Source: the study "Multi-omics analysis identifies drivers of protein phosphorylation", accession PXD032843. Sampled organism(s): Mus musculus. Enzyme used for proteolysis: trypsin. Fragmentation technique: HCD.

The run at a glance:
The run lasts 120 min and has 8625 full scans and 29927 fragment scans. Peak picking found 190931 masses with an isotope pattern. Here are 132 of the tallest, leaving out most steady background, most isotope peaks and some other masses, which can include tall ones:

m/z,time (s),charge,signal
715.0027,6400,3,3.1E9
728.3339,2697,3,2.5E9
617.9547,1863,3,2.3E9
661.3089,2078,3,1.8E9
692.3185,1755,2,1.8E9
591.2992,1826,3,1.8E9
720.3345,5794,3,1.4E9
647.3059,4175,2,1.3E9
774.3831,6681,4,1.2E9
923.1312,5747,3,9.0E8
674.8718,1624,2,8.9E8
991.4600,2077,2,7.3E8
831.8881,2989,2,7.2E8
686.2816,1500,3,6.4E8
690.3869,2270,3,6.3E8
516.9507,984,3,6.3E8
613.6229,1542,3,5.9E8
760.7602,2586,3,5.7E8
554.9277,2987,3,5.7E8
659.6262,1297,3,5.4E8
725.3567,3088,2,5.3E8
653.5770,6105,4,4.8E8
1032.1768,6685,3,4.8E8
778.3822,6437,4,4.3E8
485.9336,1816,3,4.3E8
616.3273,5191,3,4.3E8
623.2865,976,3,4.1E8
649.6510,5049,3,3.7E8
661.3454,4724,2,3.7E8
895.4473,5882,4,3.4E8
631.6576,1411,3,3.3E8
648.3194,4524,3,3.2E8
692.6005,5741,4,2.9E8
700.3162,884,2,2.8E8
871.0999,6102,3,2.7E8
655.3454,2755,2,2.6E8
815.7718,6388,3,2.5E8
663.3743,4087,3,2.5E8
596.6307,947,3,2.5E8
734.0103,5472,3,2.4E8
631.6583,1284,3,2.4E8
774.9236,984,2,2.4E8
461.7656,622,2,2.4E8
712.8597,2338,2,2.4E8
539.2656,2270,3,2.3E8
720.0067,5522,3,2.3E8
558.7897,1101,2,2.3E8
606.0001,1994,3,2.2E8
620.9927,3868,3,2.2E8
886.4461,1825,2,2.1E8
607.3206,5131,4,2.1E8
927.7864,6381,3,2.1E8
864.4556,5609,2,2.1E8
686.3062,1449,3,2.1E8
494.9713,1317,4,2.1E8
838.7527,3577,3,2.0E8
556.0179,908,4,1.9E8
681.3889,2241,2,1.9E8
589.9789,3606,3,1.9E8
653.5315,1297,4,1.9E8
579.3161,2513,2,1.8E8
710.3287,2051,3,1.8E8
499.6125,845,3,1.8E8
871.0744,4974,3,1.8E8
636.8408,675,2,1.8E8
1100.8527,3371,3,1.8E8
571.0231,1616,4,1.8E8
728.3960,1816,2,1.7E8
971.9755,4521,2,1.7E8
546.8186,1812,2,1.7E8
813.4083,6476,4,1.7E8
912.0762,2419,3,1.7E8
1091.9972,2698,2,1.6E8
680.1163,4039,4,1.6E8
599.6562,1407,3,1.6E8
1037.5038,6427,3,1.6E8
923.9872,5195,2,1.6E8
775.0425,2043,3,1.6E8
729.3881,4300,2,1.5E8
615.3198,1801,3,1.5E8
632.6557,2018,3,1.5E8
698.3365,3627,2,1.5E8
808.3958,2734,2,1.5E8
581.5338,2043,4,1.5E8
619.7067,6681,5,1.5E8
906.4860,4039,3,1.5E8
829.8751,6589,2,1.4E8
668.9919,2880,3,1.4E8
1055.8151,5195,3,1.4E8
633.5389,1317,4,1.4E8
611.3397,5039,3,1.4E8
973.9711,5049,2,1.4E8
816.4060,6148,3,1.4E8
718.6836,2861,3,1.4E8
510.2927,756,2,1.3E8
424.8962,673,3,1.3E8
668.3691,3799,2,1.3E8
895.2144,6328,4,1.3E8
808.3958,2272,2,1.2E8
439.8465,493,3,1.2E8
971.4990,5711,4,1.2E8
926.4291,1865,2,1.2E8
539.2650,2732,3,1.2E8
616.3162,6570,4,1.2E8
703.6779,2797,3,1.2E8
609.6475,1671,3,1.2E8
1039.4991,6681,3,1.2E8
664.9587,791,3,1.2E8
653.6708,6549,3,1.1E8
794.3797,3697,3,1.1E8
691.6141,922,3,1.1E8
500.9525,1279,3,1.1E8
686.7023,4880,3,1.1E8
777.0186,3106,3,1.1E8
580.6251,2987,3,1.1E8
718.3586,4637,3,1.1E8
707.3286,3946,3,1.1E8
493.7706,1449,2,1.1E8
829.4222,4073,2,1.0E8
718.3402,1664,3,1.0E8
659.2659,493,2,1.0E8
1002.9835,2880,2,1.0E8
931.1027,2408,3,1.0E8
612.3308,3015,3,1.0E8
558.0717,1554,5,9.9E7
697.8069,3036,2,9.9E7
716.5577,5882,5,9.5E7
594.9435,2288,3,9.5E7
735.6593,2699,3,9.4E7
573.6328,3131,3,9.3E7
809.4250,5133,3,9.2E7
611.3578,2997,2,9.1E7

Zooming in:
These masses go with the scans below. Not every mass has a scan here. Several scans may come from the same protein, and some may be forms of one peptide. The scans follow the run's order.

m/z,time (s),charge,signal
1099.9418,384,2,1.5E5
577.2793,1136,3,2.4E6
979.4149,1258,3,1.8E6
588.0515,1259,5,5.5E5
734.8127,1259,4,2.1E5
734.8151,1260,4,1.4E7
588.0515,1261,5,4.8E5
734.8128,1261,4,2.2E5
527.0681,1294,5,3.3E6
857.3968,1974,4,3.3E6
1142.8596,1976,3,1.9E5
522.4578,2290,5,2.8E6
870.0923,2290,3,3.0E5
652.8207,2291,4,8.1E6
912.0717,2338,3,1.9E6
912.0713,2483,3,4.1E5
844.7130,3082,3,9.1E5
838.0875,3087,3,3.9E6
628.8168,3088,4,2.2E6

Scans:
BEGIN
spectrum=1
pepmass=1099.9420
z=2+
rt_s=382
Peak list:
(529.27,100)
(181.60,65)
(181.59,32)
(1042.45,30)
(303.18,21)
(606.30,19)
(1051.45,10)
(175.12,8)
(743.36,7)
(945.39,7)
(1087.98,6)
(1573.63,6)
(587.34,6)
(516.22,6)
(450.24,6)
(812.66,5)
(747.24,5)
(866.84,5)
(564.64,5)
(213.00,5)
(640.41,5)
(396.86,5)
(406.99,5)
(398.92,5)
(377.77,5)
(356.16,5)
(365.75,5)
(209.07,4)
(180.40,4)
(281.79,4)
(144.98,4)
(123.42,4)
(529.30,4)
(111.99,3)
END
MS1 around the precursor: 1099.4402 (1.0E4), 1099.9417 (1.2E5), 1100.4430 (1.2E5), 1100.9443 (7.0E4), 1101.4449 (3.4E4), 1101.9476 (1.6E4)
Rank 1: [TMTpro]-EGDHSS[Phospho]QEGDEDPEQR [toss-up, 45%]; or [TMTpro]-EGDHS[Phospho]SQEGDEDPEQR [toss-up, 45%]
Same sequence; the site is what is uncertain.
Annotated peaks (first sequence): 175.12 y1 +R | 303.18 y2 +Q | 529.27 y4 +PE | 945.39 y8 | 606.30 b3 +[TMTpro]-EGD | 743.36 b4 +H

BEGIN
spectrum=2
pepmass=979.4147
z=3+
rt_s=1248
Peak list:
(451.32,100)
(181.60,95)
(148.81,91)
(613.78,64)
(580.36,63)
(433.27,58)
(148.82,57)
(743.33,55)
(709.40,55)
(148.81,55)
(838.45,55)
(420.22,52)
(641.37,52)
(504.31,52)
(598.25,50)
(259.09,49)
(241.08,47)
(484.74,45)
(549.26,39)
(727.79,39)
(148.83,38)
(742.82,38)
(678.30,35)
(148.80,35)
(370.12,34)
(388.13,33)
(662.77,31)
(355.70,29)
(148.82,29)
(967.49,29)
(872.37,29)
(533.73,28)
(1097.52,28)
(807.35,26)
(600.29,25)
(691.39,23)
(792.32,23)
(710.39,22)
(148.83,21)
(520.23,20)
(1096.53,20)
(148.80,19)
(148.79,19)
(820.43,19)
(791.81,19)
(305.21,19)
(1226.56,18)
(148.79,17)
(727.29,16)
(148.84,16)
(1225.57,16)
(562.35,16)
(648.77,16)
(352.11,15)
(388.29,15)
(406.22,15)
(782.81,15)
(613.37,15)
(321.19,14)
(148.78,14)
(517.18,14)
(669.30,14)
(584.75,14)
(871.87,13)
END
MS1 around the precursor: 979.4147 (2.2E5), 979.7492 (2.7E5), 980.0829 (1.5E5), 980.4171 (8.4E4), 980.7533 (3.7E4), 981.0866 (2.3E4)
Rank 1: [TMTpro]-QAHS[Phospho]EEEK[TMTpro]EEEEEEEEEE [very likely, 85%]
Annotated peaks: 433.27 b1 +[TMTpro]-Q | 504.31 b2 +A | 641.37 b3 +H | 321.19 b3²⁺ | 533.73 b6²⁺ +S[Phospho]EE | 598.25 b7²⁺ +E | 259.09 y2-H2O | 388.13 y3-H2O | 517.18 y4-H2O | 710.39 b4-H3PO4 | 355.70 b4-H3PO4²⁺ | 420.22 b5-H3PO4²⁺ | 484.74 b6-H3PO4²⁺ | 1097.52 b7-H3PO4 | 549.26 b7-H3PO4²⁺ | 613.37 a3 | 691.39 int(EEK[TMTpro]) | 820.43 int(EEEK[TMTpro]) | 305.21 whole tag

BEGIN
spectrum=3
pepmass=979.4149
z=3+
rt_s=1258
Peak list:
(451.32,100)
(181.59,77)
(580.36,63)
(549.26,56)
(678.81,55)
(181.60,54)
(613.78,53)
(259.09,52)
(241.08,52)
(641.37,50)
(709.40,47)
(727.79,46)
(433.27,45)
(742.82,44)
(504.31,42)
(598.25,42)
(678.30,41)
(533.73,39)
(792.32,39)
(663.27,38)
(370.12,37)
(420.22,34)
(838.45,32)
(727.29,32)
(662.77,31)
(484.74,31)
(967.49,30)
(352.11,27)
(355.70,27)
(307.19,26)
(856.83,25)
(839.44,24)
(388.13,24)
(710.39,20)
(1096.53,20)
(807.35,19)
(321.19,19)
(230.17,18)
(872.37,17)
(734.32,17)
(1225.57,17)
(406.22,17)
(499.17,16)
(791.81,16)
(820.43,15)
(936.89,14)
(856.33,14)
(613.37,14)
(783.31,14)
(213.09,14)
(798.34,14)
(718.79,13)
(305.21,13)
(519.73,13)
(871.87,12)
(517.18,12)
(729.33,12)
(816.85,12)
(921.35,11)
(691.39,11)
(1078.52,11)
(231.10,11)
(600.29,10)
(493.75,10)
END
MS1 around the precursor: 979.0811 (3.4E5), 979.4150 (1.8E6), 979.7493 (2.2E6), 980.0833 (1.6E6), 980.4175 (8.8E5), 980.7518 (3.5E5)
The same precursor as scan 2 and at about the same time. The peaks in common include that scan's b1, b2, b3, b3²⁺, b6²⁺ and b7²⁺.
Rank 1: [TMTpro]-QAHS[Phospho]EEEK[TMTpro]EEEEEEEEEE [very likely, 90%]
Annotated peaks: 433.27 b1 +[TMTpro]-Q | 504.31 b2 +A | 641.37 b3 +H | 321.19 b3²⁺ | 533.73 b6²⁺ +S[Phospho]EE | 598.25 b7²⁺ +E | 259.09 y2-H2O | 388.13 y3-H2O | 517.18 y4-H2O | 710.39 b4-H3PO4 | 355.70 b4-H3PO4²⁺ | 839.44 b5-H3PO4 | 420.22 b5-H3PO4²⁺ | 484.74 b6-H3PO4²⁺ | 549.26 b7-H3PO4²⁺ | 613.37 a3 | 691.39 int(EEK[TMTpro]) | 820.43 int(EEEK[TMTpro]) | 305.21 whole tag

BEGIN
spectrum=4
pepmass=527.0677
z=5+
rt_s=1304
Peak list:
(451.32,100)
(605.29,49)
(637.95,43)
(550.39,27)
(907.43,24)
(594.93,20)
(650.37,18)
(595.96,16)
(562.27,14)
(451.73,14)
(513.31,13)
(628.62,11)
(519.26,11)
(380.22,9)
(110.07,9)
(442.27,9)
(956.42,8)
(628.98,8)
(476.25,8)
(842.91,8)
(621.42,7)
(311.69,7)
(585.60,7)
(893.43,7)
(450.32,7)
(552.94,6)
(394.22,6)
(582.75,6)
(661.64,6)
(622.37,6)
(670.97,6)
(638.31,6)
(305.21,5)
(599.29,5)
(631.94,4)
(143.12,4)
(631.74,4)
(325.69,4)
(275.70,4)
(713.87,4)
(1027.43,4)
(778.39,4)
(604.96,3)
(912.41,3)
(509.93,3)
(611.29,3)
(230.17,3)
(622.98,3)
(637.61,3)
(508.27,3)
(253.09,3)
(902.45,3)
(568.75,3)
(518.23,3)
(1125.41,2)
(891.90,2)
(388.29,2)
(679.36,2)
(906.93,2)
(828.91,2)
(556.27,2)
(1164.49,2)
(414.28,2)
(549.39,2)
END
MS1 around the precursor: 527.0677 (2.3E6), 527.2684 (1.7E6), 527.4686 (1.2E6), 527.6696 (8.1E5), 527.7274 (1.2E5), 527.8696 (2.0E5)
Rank 1: [TMTpro]-HAHHDLGRES[Phospho]EEEVAVK[TMTpro] [near certain, 99%]
Annotated peaks: 451.32 y1 +K[TMTpro] | 550.39 y2 +V | 275.70 y2²⁺ | 621.42 y3 +A | 442.27 b1 +[TMTpro]-H | 513.31 b2 +A | 650.37 b3 +H | 325.69 b3²⁺ | 394.22 b4²⁺ +H | 902.45 b5 +D | 451.73 b5²⁺ | 508.27 b6²⁺ +L | 679.36 b9²⁺ +GRE | 891.90 b12²⁺ +S[Phospho]EE | 594.93 b12³⁺ | 956.42 b13²⁺ +E | 637.95 b13³⁺ | 670.97 b14³⁺ +V | 713.87 b10-H3PO4²⁺ | 778.39 b11-H3PO4²⁺ | 842.91 b12-H3PO4²⁺ | 907.43 b13-H3PO4²⁺ | 414.28 a1 | 622.37 a3 | 253.09 int(HD) | 110.07 H immonium | 305.21 whole tag

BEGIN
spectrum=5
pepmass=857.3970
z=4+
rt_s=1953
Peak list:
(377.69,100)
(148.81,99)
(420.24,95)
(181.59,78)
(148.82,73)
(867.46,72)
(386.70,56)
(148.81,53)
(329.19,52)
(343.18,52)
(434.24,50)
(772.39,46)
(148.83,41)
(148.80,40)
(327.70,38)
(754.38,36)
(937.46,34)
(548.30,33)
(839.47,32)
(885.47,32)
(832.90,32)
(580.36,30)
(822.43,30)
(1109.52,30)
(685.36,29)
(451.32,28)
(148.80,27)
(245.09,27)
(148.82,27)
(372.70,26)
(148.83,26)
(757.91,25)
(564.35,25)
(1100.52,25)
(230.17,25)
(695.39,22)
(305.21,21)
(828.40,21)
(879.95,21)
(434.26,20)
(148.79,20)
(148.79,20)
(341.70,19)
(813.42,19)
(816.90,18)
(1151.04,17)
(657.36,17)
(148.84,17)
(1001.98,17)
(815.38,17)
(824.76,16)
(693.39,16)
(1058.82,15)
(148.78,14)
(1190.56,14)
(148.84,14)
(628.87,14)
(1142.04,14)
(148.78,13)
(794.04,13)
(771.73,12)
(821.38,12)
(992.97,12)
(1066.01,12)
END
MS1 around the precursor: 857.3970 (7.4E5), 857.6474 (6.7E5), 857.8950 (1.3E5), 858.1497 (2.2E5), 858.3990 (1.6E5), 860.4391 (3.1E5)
Rank 1: [TMTpro]-EGGHSLPM[Oxidation]S[Phospho]QEDDEEEEK[TMTpro]DEK[TMTpro] [very likely, 95%]
Annotated peaks: 451.32 y1 +K[TMTpro] | 580.36 y2 +E | 695.39 y3 +D | 564.35 y4²⁺ +K[TMTpro] | 628.87 y5²⁺ +E | 693.39 y6²⁺ +E | 757.91 y7²⁺ +E | 822.43 y8²⁺ +E | 879.95 y9²⁺ +D | 937.46 y10²⁺ +D | 1001.98 y11²⁺ +E | 1066.01 y12²⁺ +Q | 434.26 b1 +[TMTpro]-E | 548.30 b3 +GG | 685.36 b4 +H | 343.18 b4²⁺ | 772.39 b5 +S | 386.70 b5²⁺ | 885.47 b6 +L | 813.42 y8-H2O²⁺ | 992.97 y11-H2O²⁺ | 1100.52 y13-H3PO4²⁺ | 754.38 b5-H2O | 377.69 b5-H2O²⁺ | 867.46 b6-H2O | 434.24 b6-H2O²⁺ | 657.36 a4 | 832.90 parent-H3PO4⁴⁺ | 245.09 int(PM[Oxidation]) | 305.21 whole tag

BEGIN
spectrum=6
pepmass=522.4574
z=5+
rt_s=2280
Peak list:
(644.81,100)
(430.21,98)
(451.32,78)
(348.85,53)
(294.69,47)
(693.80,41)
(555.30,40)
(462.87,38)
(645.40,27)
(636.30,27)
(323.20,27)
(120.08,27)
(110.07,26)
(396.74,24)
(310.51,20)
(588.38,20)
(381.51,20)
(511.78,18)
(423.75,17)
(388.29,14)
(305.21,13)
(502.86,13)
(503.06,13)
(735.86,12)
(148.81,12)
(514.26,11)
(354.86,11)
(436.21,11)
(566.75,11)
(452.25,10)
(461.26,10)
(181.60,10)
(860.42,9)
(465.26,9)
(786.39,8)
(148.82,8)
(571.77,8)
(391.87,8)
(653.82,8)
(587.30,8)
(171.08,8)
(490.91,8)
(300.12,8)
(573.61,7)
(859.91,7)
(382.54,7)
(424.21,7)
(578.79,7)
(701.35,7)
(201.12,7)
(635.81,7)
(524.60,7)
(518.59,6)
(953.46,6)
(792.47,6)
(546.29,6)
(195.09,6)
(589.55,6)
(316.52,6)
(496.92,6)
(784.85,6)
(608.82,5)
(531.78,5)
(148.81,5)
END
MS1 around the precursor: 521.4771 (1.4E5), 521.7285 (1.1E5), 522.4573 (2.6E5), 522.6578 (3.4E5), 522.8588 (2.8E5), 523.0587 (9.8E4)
Rank 1: [TMTpro]-RAS[Phospho]RGDDEDISTEFGHK[TMTpro] [near certain, 99%]
Annotated peaks: 451.32 y1 +K[TMTpro] | 588.38 y2 +H | 294.69 y2²⁺ | 645.40 y3 +G | 323.20 y3²⁺ | 792.47 y4 +F | 396.74 y4²⁺ | 461.26 y5²⁺ +E | 511.78 y6²⁺ +T | 555.30 y7²⁺ +S | 571.77 b7²⁺ | 381.51 b7³⁺ | 693.80 b9²⁺ +ED | 462.87 b9³⁺ | 452.25 y5-H2O²⁺ | 546.29 y7-H2O²⁺ | 465.26 b6-H3PO4²⁺ | 587.30 b8-H3PO4²⁺ | 644.81 b9-H3PO4²⁺ | 701.35 b10-H3PO4²⁺ | 784.85 b11-H2O²⁺ | 859.91 b13-H3PO4²⁺ | 502.86 parent-H3PO4⁵⁺ | 195.09 int(GH) | 201.12 int(IS) | 110.07 H immonium | 120.08 F immonium | 305.21 whole tag | 503.06 parent-H3PO4⁵⁺+i | 860.42 b13-H3PO4²⁺+i

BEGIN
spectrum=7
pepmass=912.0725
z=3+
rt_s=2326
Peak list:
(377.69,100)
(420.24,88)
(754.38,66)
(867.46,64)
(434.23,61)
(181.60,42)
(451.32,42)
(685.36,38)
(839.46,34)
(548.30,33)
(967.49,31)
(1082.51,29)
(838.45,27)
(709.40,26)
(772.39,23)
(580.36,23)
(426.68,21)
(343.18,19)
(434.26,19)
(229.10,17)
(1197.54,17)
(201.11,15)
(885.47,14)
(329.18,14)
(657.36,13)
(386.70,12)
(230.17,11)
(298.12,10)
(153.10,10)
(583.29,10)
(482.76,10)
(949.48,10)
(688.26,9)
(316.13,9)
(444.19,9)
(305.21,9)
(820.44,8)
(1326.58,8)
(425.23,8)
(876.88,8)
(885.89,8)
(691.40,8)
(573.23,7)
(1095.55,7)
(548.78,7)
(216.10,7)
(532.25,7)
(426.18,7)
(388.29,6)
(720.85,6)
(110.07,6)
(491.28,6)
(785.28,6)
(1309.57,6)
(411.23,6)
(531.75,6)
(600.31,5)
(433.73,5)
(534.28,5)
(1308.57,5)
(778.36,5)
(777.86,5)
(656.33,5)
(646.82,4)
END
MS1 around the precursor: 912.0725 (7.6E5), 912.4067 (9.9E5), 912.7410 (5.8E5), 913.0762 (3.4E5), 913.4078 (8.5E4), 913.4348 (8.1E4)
Compared with scan 5, the neutral mass is about 692.36 Da lighter. The peaks in common include scan 5's b1, b3, b4, b4²⁺, y1 and y2.
Rank 1: [TMTpro]-EGGHS[Phospho]LPMSQEDDEEEEK[TMTpro] [very likely, 90%]; or [TMTpro]-EGGHSLPMS[Phospho]QEDDEEEEK[TMTpro] [long shot, 5%]
Same sequence; the site is what is uncertain.
Annotated peaks (first sequence): 451.32 y1 +K[TMTpro] | 580.36 y2 +E | 709.40 y3 +E | 838.45 y4 +E | 967.49 y5 +E | 1082.51 y6 +D | 1197.54 y7 +D | 1326.58 y8 +E | 434.26 b1 +[TMTpro]-E | 491.28 b2 +G | 548.30 b3 +G | 685.36 b4 +H | 343.18 b4²⁺ | 426.68 b5²⁺ +S[Phospho] | 531.75 b7²⁺ +LP | 691.40 y3-H2O | 820.44 y4-H2O | 949.48 y5-H2O | 1308.57 y8-H2O | 1309.57 y8-NH3 | 876.88 y12-NH3²⁺ | 754.38 b5-H3PO4 | 377.69 b5-H3PO4²⁺ | 867.46 b6-H3PO4 | 434.23 b6-H3PO4²⁺ | 482.76 b7-H3PO4²⁺ | 1095.55 b8-H3PO4 | 777.86 b12-H3PO4²⁺ | 657.36 a4 | 201.11 int(PM-CO) | 216.10 int(SQ) | 229.10 int(PM) | 298.12 int(PMS-H2O) | 316.13 int(PMS) | 444.19 int(PMSQ) | 573.23 int(PMSQE) | 688.26 int(PMSQED) | 110.07 H immonium | 305.21 whole tag | 532.25 b7²⁺+i | 778.36 b12-H3PO4²⁺+i

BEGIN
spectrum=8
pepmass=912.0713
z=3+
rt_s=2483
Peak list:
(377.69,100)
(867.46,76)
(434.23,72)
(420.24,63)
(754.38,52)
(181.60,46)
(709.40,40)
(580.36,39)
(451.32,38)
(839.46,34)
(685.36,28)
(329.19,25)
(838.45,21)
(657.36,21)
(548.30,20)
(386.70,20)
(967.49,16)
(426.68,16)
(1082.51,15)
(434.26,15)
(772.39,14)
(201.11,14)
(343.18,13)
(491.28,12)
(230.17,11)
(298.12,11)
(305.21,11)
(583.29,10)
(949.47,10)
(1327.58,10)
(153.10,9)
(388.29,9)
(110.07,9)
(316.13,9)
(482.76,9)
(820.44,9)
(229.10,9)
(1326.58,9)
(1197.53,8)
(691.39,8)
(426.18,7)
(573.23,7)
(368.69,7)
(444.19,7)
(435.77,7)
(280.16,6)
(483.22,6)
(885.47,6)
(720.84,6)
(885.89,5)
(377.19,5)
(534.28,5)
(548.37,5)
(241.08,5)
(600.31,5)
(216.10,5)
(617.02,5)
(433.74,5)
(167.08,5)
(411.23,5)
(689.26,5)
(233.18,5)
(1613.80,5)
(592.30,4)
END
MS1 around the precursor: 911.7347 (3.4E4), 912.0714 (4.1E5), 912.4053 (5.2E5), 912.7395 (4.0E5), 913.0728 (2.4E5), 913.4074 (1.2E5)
The same precursor as scan 7, but 3 min later. The peaks in common include that scan's y1, y2, y3, y4, y5, y6, y7 and y8.
Rank 1: [TMTpro]-EGGHS[Phospho]LPMSQEDDEEEEK[TMTpro] [near certain, 98%]
Annotated peaks: 451.32 y1 +K[TMTpro] | 580.36 y2 +E | 709.40 y3 +E | 838.45 y4 +E | 967.49 y5 +E | 1082.51 y6 +D | 1197.53 y7 +D | 1326.58 y8 +E | 434.26 b1 +[TMTpro]-E | 491.28 b2 +G | 548.30 b3 +G | 685.36 b4 +H | 343.18 b4²⁺ | 426.68 b5²⁺ +S[Phospho] | 483.22 b6²⁺ +L | 691.39 y3-H2O | 820.44 y4-H2O | 949.47 y5-H2O | 754.38 b5-H3PO4 | 377.69 b5-H3PO4²⁺ | 867.46 b6-H3PO4 | 434.23 b6-H3PO4²⁺ | 482.76 b7-H3PO4²⁺ | 657.36 a4 | 201.11 int(PM-CO) | 216.10 int(SQ) | 229.10 int(PM) | 298.12 int(PMS-H2O) | 316.13 int(PMS) | 444.19 int(PMSQ) | 573.23 int(PMSQE) | 110.07 H immonium | 305.21 whole tag | 1327.58 y8+i

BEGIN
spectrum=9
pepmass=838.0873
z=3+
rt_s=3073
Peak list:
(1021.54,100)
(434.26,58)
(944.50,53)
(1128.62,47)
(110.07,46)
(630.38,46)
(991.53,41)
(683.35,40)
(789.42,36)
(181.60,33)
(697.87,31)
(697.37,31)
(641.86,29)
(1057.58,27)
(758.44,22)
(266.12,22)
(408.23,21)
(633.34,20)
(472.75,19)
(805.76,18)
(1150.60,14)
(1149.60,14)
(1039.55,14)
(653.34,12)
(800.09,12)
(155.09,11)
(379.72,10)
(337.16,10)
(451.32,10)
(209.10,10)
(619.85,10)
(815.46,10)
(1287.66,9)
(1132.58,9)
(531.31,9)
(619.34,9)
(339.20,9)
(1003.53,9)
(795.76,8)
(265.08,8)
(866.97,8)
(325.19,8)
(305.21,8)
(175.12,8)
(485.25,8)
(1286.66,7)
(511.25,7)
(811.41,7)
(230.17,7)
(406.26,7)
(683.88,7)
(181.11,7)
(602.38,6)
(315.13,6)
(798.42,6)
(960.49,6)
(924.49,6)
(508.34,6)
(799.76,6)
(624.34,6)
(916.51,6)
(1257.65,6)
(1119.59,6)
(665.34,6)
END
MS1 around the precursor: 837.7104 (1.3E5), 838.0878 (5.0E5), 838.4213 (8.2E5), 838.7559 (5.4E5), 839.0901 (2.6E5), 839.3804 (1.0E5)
Rank 1: [TMTpro]-EPVQGEIAHQPLQPTGPS[Phospho]SR [toss-up, 50%]; or [TMTpro]-EPVQGEIAHQPLQPTGPSS[Phospho]R [toss-up, 40%]; or [TMTpro]-EPVQGEIAHQPLQPT[Phospho]GPSSR [long shot, 10%]
Same sequence; the site is what is uncertain.
Annotated peaks (first sequence): 175.12 y1 +R | 434.26 b1 +[TMTpro]-E | 531.31 b2 +P | 630.38 b3 +V | 758.44 b4 +Q | 815.46 b5 +G | 944.50 b6 +E | 1057.58 b7 +I | 1128.62 b8 +A | 633.34 b9²⁺ +H | 697.37 b10²⁺ +Q | 485.25 y5-H3PO4 | 683.35 y7-H3PO4 | 811.41 y8-H3PO4 | 924.49 y9-H3PO4 | 1021.54 y10-H3PO4 | 1149.60 y11-H3PO4 | 1286.66 y12-H3PO4 | 798.42 b5-NH3 | 624.34 b9-H2O²⁺ | 406.26 a1 | 602.38 a3 | 916.51 a6 | 181.11 int(AH-CO) | 209.10 int(AH) | 266.12 int(HQ) | 315.13 int(QGE) | 325.19 int(PVQ) | 337.16 int(AHQ) | 339.20 int(QPL) | 511.25 int(PVQGE) | 110.07 H immonium | 305.21 whole tag | 697.87 b10²⁺+i | 1150.60 y11-H3PO4+i | 1287.66 y12-H3PO4+i

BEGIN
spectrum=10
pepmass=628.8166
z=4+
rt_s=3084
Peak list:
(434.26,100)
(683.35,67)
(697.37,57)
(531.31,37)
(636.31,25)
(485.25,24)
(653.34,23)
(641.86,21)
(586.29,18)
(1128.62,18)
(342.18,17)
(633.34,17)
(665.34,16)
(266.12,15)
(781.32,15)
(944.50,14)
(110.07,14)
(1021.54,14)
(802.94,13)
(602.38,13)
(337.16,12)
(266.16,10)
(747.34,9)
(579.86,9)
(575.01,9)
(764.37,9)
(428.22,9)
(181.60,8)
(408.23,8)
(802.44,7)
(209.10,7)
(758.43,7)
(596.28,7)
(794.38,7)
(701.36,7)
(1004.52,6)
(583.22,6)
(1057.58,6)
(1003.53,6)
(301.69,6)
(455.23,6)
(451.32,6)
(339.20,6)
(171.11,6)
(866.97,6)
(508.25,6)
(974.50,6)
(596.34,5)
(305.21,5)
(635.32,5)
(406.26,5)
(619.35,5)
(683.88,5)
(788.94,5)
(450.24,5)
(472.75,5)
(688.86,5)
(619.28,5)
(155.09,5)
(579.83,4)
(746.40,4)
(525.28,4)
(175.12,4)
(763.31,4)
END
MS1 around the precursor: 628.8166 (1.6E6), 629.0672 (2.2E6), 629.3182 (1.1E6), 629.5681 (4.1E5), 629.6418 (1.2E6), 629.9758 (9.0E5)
Rank 1: [TMTpro]-EPVQGEIAHQPLQPTGPS[Phospho]SR [toss-up, 50%]; or [TMTpro]-EPVQGEIAHQPLQPTGPSS[Phospho]R [toss-up, 50%]
Same sequence; the site is what is uncertain.
Annotated peaks (first sequence): 175.12 y1 +R | 583.22 y5 | 781.32 y7 +PT | 434.26 b1 +[TMTpro]-E | 531.31 b2 +P | 758.43 b4 +VQ | 944.50 b6 +GE | 1057.58 b7 +I | 1128.62 b8 +A | 633.34 b9²⁺ +H | 697.37 b10²⁺ +Q | 802.44 b12²⁺ +PL | 428.22 y4-H3PO4 | 485.25 y5-H3PO4 | 586.29 y6-H3PO4 | 683.35 y7-H3PO4 | 763.31 y7-H2O | 342.18 y7-H3PO4²⁺ | 1021.54 y10-H3PO4 | 688.86 b10-NH3²⁺ | 406.26 a1 | 602.38 a3 | 209.10 int(AH) | 266.12 int(HQ) | 337.16 int(AHQ) | 339.20 int(QPL) | 450.24 int(IAHQ) | 110.07 H immonium | 305.21 whole tag | 802.94 b12²⁺+i

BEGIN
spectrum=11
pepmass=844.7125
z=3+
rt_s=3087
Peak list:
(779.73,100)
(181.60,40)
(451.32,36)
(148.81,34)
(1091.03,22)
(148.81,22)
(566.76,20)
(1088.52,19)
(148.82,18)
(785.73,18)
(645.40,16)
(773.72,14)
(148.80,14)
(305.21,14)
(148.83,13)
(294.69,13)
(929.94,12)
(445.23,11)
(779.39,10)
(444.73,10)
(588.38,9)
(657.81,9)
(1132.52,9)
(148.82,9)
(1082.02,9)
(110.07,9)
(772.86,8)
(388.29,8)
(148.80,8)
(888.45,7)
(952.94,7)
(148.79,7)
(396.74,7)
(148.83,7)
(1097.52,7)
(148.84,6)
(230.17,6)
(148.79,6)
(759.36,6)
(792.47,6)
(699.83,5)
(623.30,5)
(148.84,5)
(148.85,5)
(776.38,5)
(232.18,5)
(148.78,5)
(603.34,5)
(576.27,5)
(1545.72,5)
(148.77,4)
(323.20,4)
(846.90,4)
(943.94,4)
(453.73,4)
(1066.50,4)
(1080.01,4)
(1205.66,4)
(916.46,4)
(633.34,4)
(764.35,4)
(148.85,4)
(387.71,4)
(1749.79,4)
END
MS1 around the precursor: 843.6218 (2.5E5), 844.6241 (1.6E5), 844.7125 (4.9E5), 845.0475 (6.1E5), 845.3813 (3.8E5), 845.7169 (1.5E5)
Compared with scan 6, this peptide measures about 76.13 Da lighter. Shared peaks include that scan's y1, y2, y2²⁺, y3, y3²⁺, y4 and y4²⁺.
Rank 1: [TMTpro]-AS[Phospho]RGDDEDIS[Phospho]TEFGHK[TMTpro] [toss-up, 55%]; or [TMTpro]-AS[Phospho]RGDDEDIST[Phospho]EFGHK[TMTpro] [long shot, 30%]
Same sequence; the site is what is uncertain.
Annotated peaks (first sequence): 451.32 y1 +K[TMTpro] | 588.38 y2 +H | 294.69 y2²⁺ | 645.40 y3 +G | 323.20 y3²⁺ | 792.47 y4 +F | 396.74 y4²⁺ | 888.45 b6-H3PO4 | 444.73 b6-H3PO4²⁺ | 1132.52 b8-H3PO4 | 566.76 b8-H3PO4²⁺ | 623.30 b9-H3PO4²⁺ | 110.07 H immonium | 305.21 whole tag | 445.23 b6-H3PO4²⁺+i

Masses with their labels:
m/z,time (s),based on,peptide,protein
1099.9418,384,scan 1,[TMTpro]-EGDHSS[Phospho]QEGDEDPEQR (site uncertain),Hrc
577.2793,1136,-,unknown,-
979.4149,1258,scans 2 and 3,[TMTpro]-QAHS[Phospho]EEEK[TMTpro]EEEEEEEEEE,Hrc
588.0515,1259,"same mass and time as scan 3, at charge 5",[TMTpro]-QAHS[Phospho]EEEK[TMTpro]EEEEEEEEEE,Hrc
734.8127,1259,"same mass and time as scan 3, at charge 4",[TMTpro]-QAHS[Phospho]EEEK[TMTpro]EEEEEEEEEE,Hrc
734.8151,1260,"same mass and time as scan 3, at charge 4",[TMTpro]-QAHS[Phospho]EEEK[TMTpro]EEEEEEEEEE,Hrc
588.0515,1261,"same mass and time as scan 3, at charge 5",[TMTpro]-QAHS[Phospho]EEEK[TMTpro]EEEEEEEEEE,Hrc
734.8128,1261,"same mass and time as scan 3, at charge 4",[TMTpro]-QAHS[Phospho]EEEK[TMTpro]EEEEEEEEEE,Hrc
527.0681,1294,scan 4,[TMTpro]-HAHHDLGRES[Phospho]EEEVAVK[TMTpro],Hrc
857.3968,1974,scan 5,[TMTpro]-EGGHSLPM[Oxidation]S[Phospho]QEDDEEEEK[TMTpro]DEK[TMTpro],Hrc
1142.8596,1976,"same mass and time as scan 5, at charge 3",[TMTpro]-EGGHSLPM[Oxidation]S[Phospho]QEDDEEEEK[TMTpro]DEK[TMTpro],Hrc
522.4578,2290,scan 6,[TMTpro]-RAS[Phospho]RGDDEDISTEFGHK[TMTpro],Hrc
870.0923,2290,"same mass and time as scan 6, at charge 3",[TMTpro]-RAS[Phospho]RGDDEDISTEFGHK[TMTpro],Hrc
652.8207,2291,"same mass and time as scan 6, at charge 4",[TMTpro]-RAS[Phospho]RGDDEDISTEFGHK[TMTpro],Hrc
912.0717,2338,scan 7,[TMTpro]-EGGHS[Phospho]LPMSQEDDEEEEK[TMTpro] (site uncertain),Hrc
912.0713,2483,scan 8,[TMTpro]-EGGHS[Phospho]LPMSQEDDEEEEK[TMTpro],Hrc
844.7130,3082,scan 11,[TMTpro]-AS[Phospho]RGDDEDIS[Phospho]TEFGHK[TMTpro] (site uncertain),Hrc
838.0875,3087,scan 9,[TMTpro]-EPVQGEIAHQPLQPTGPS[Phospho]SR (site uncertain),Hrc
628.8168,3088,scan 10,[TMTpro]-EPVQGEIAHQPLQPTGPS[Phospho]SR (site uncertain),Hrc

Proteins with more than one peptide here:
- Scans 1, 2, 3, 4, 5, 6, 7, 8, 9, 10 and 11: 8 peptides of Histidine rich calcium binding protein (Hrc, G5E8J6). These scans cover residues 412-428, 464-480, 499-518, 523-556 and 561-581 of its 738 residues.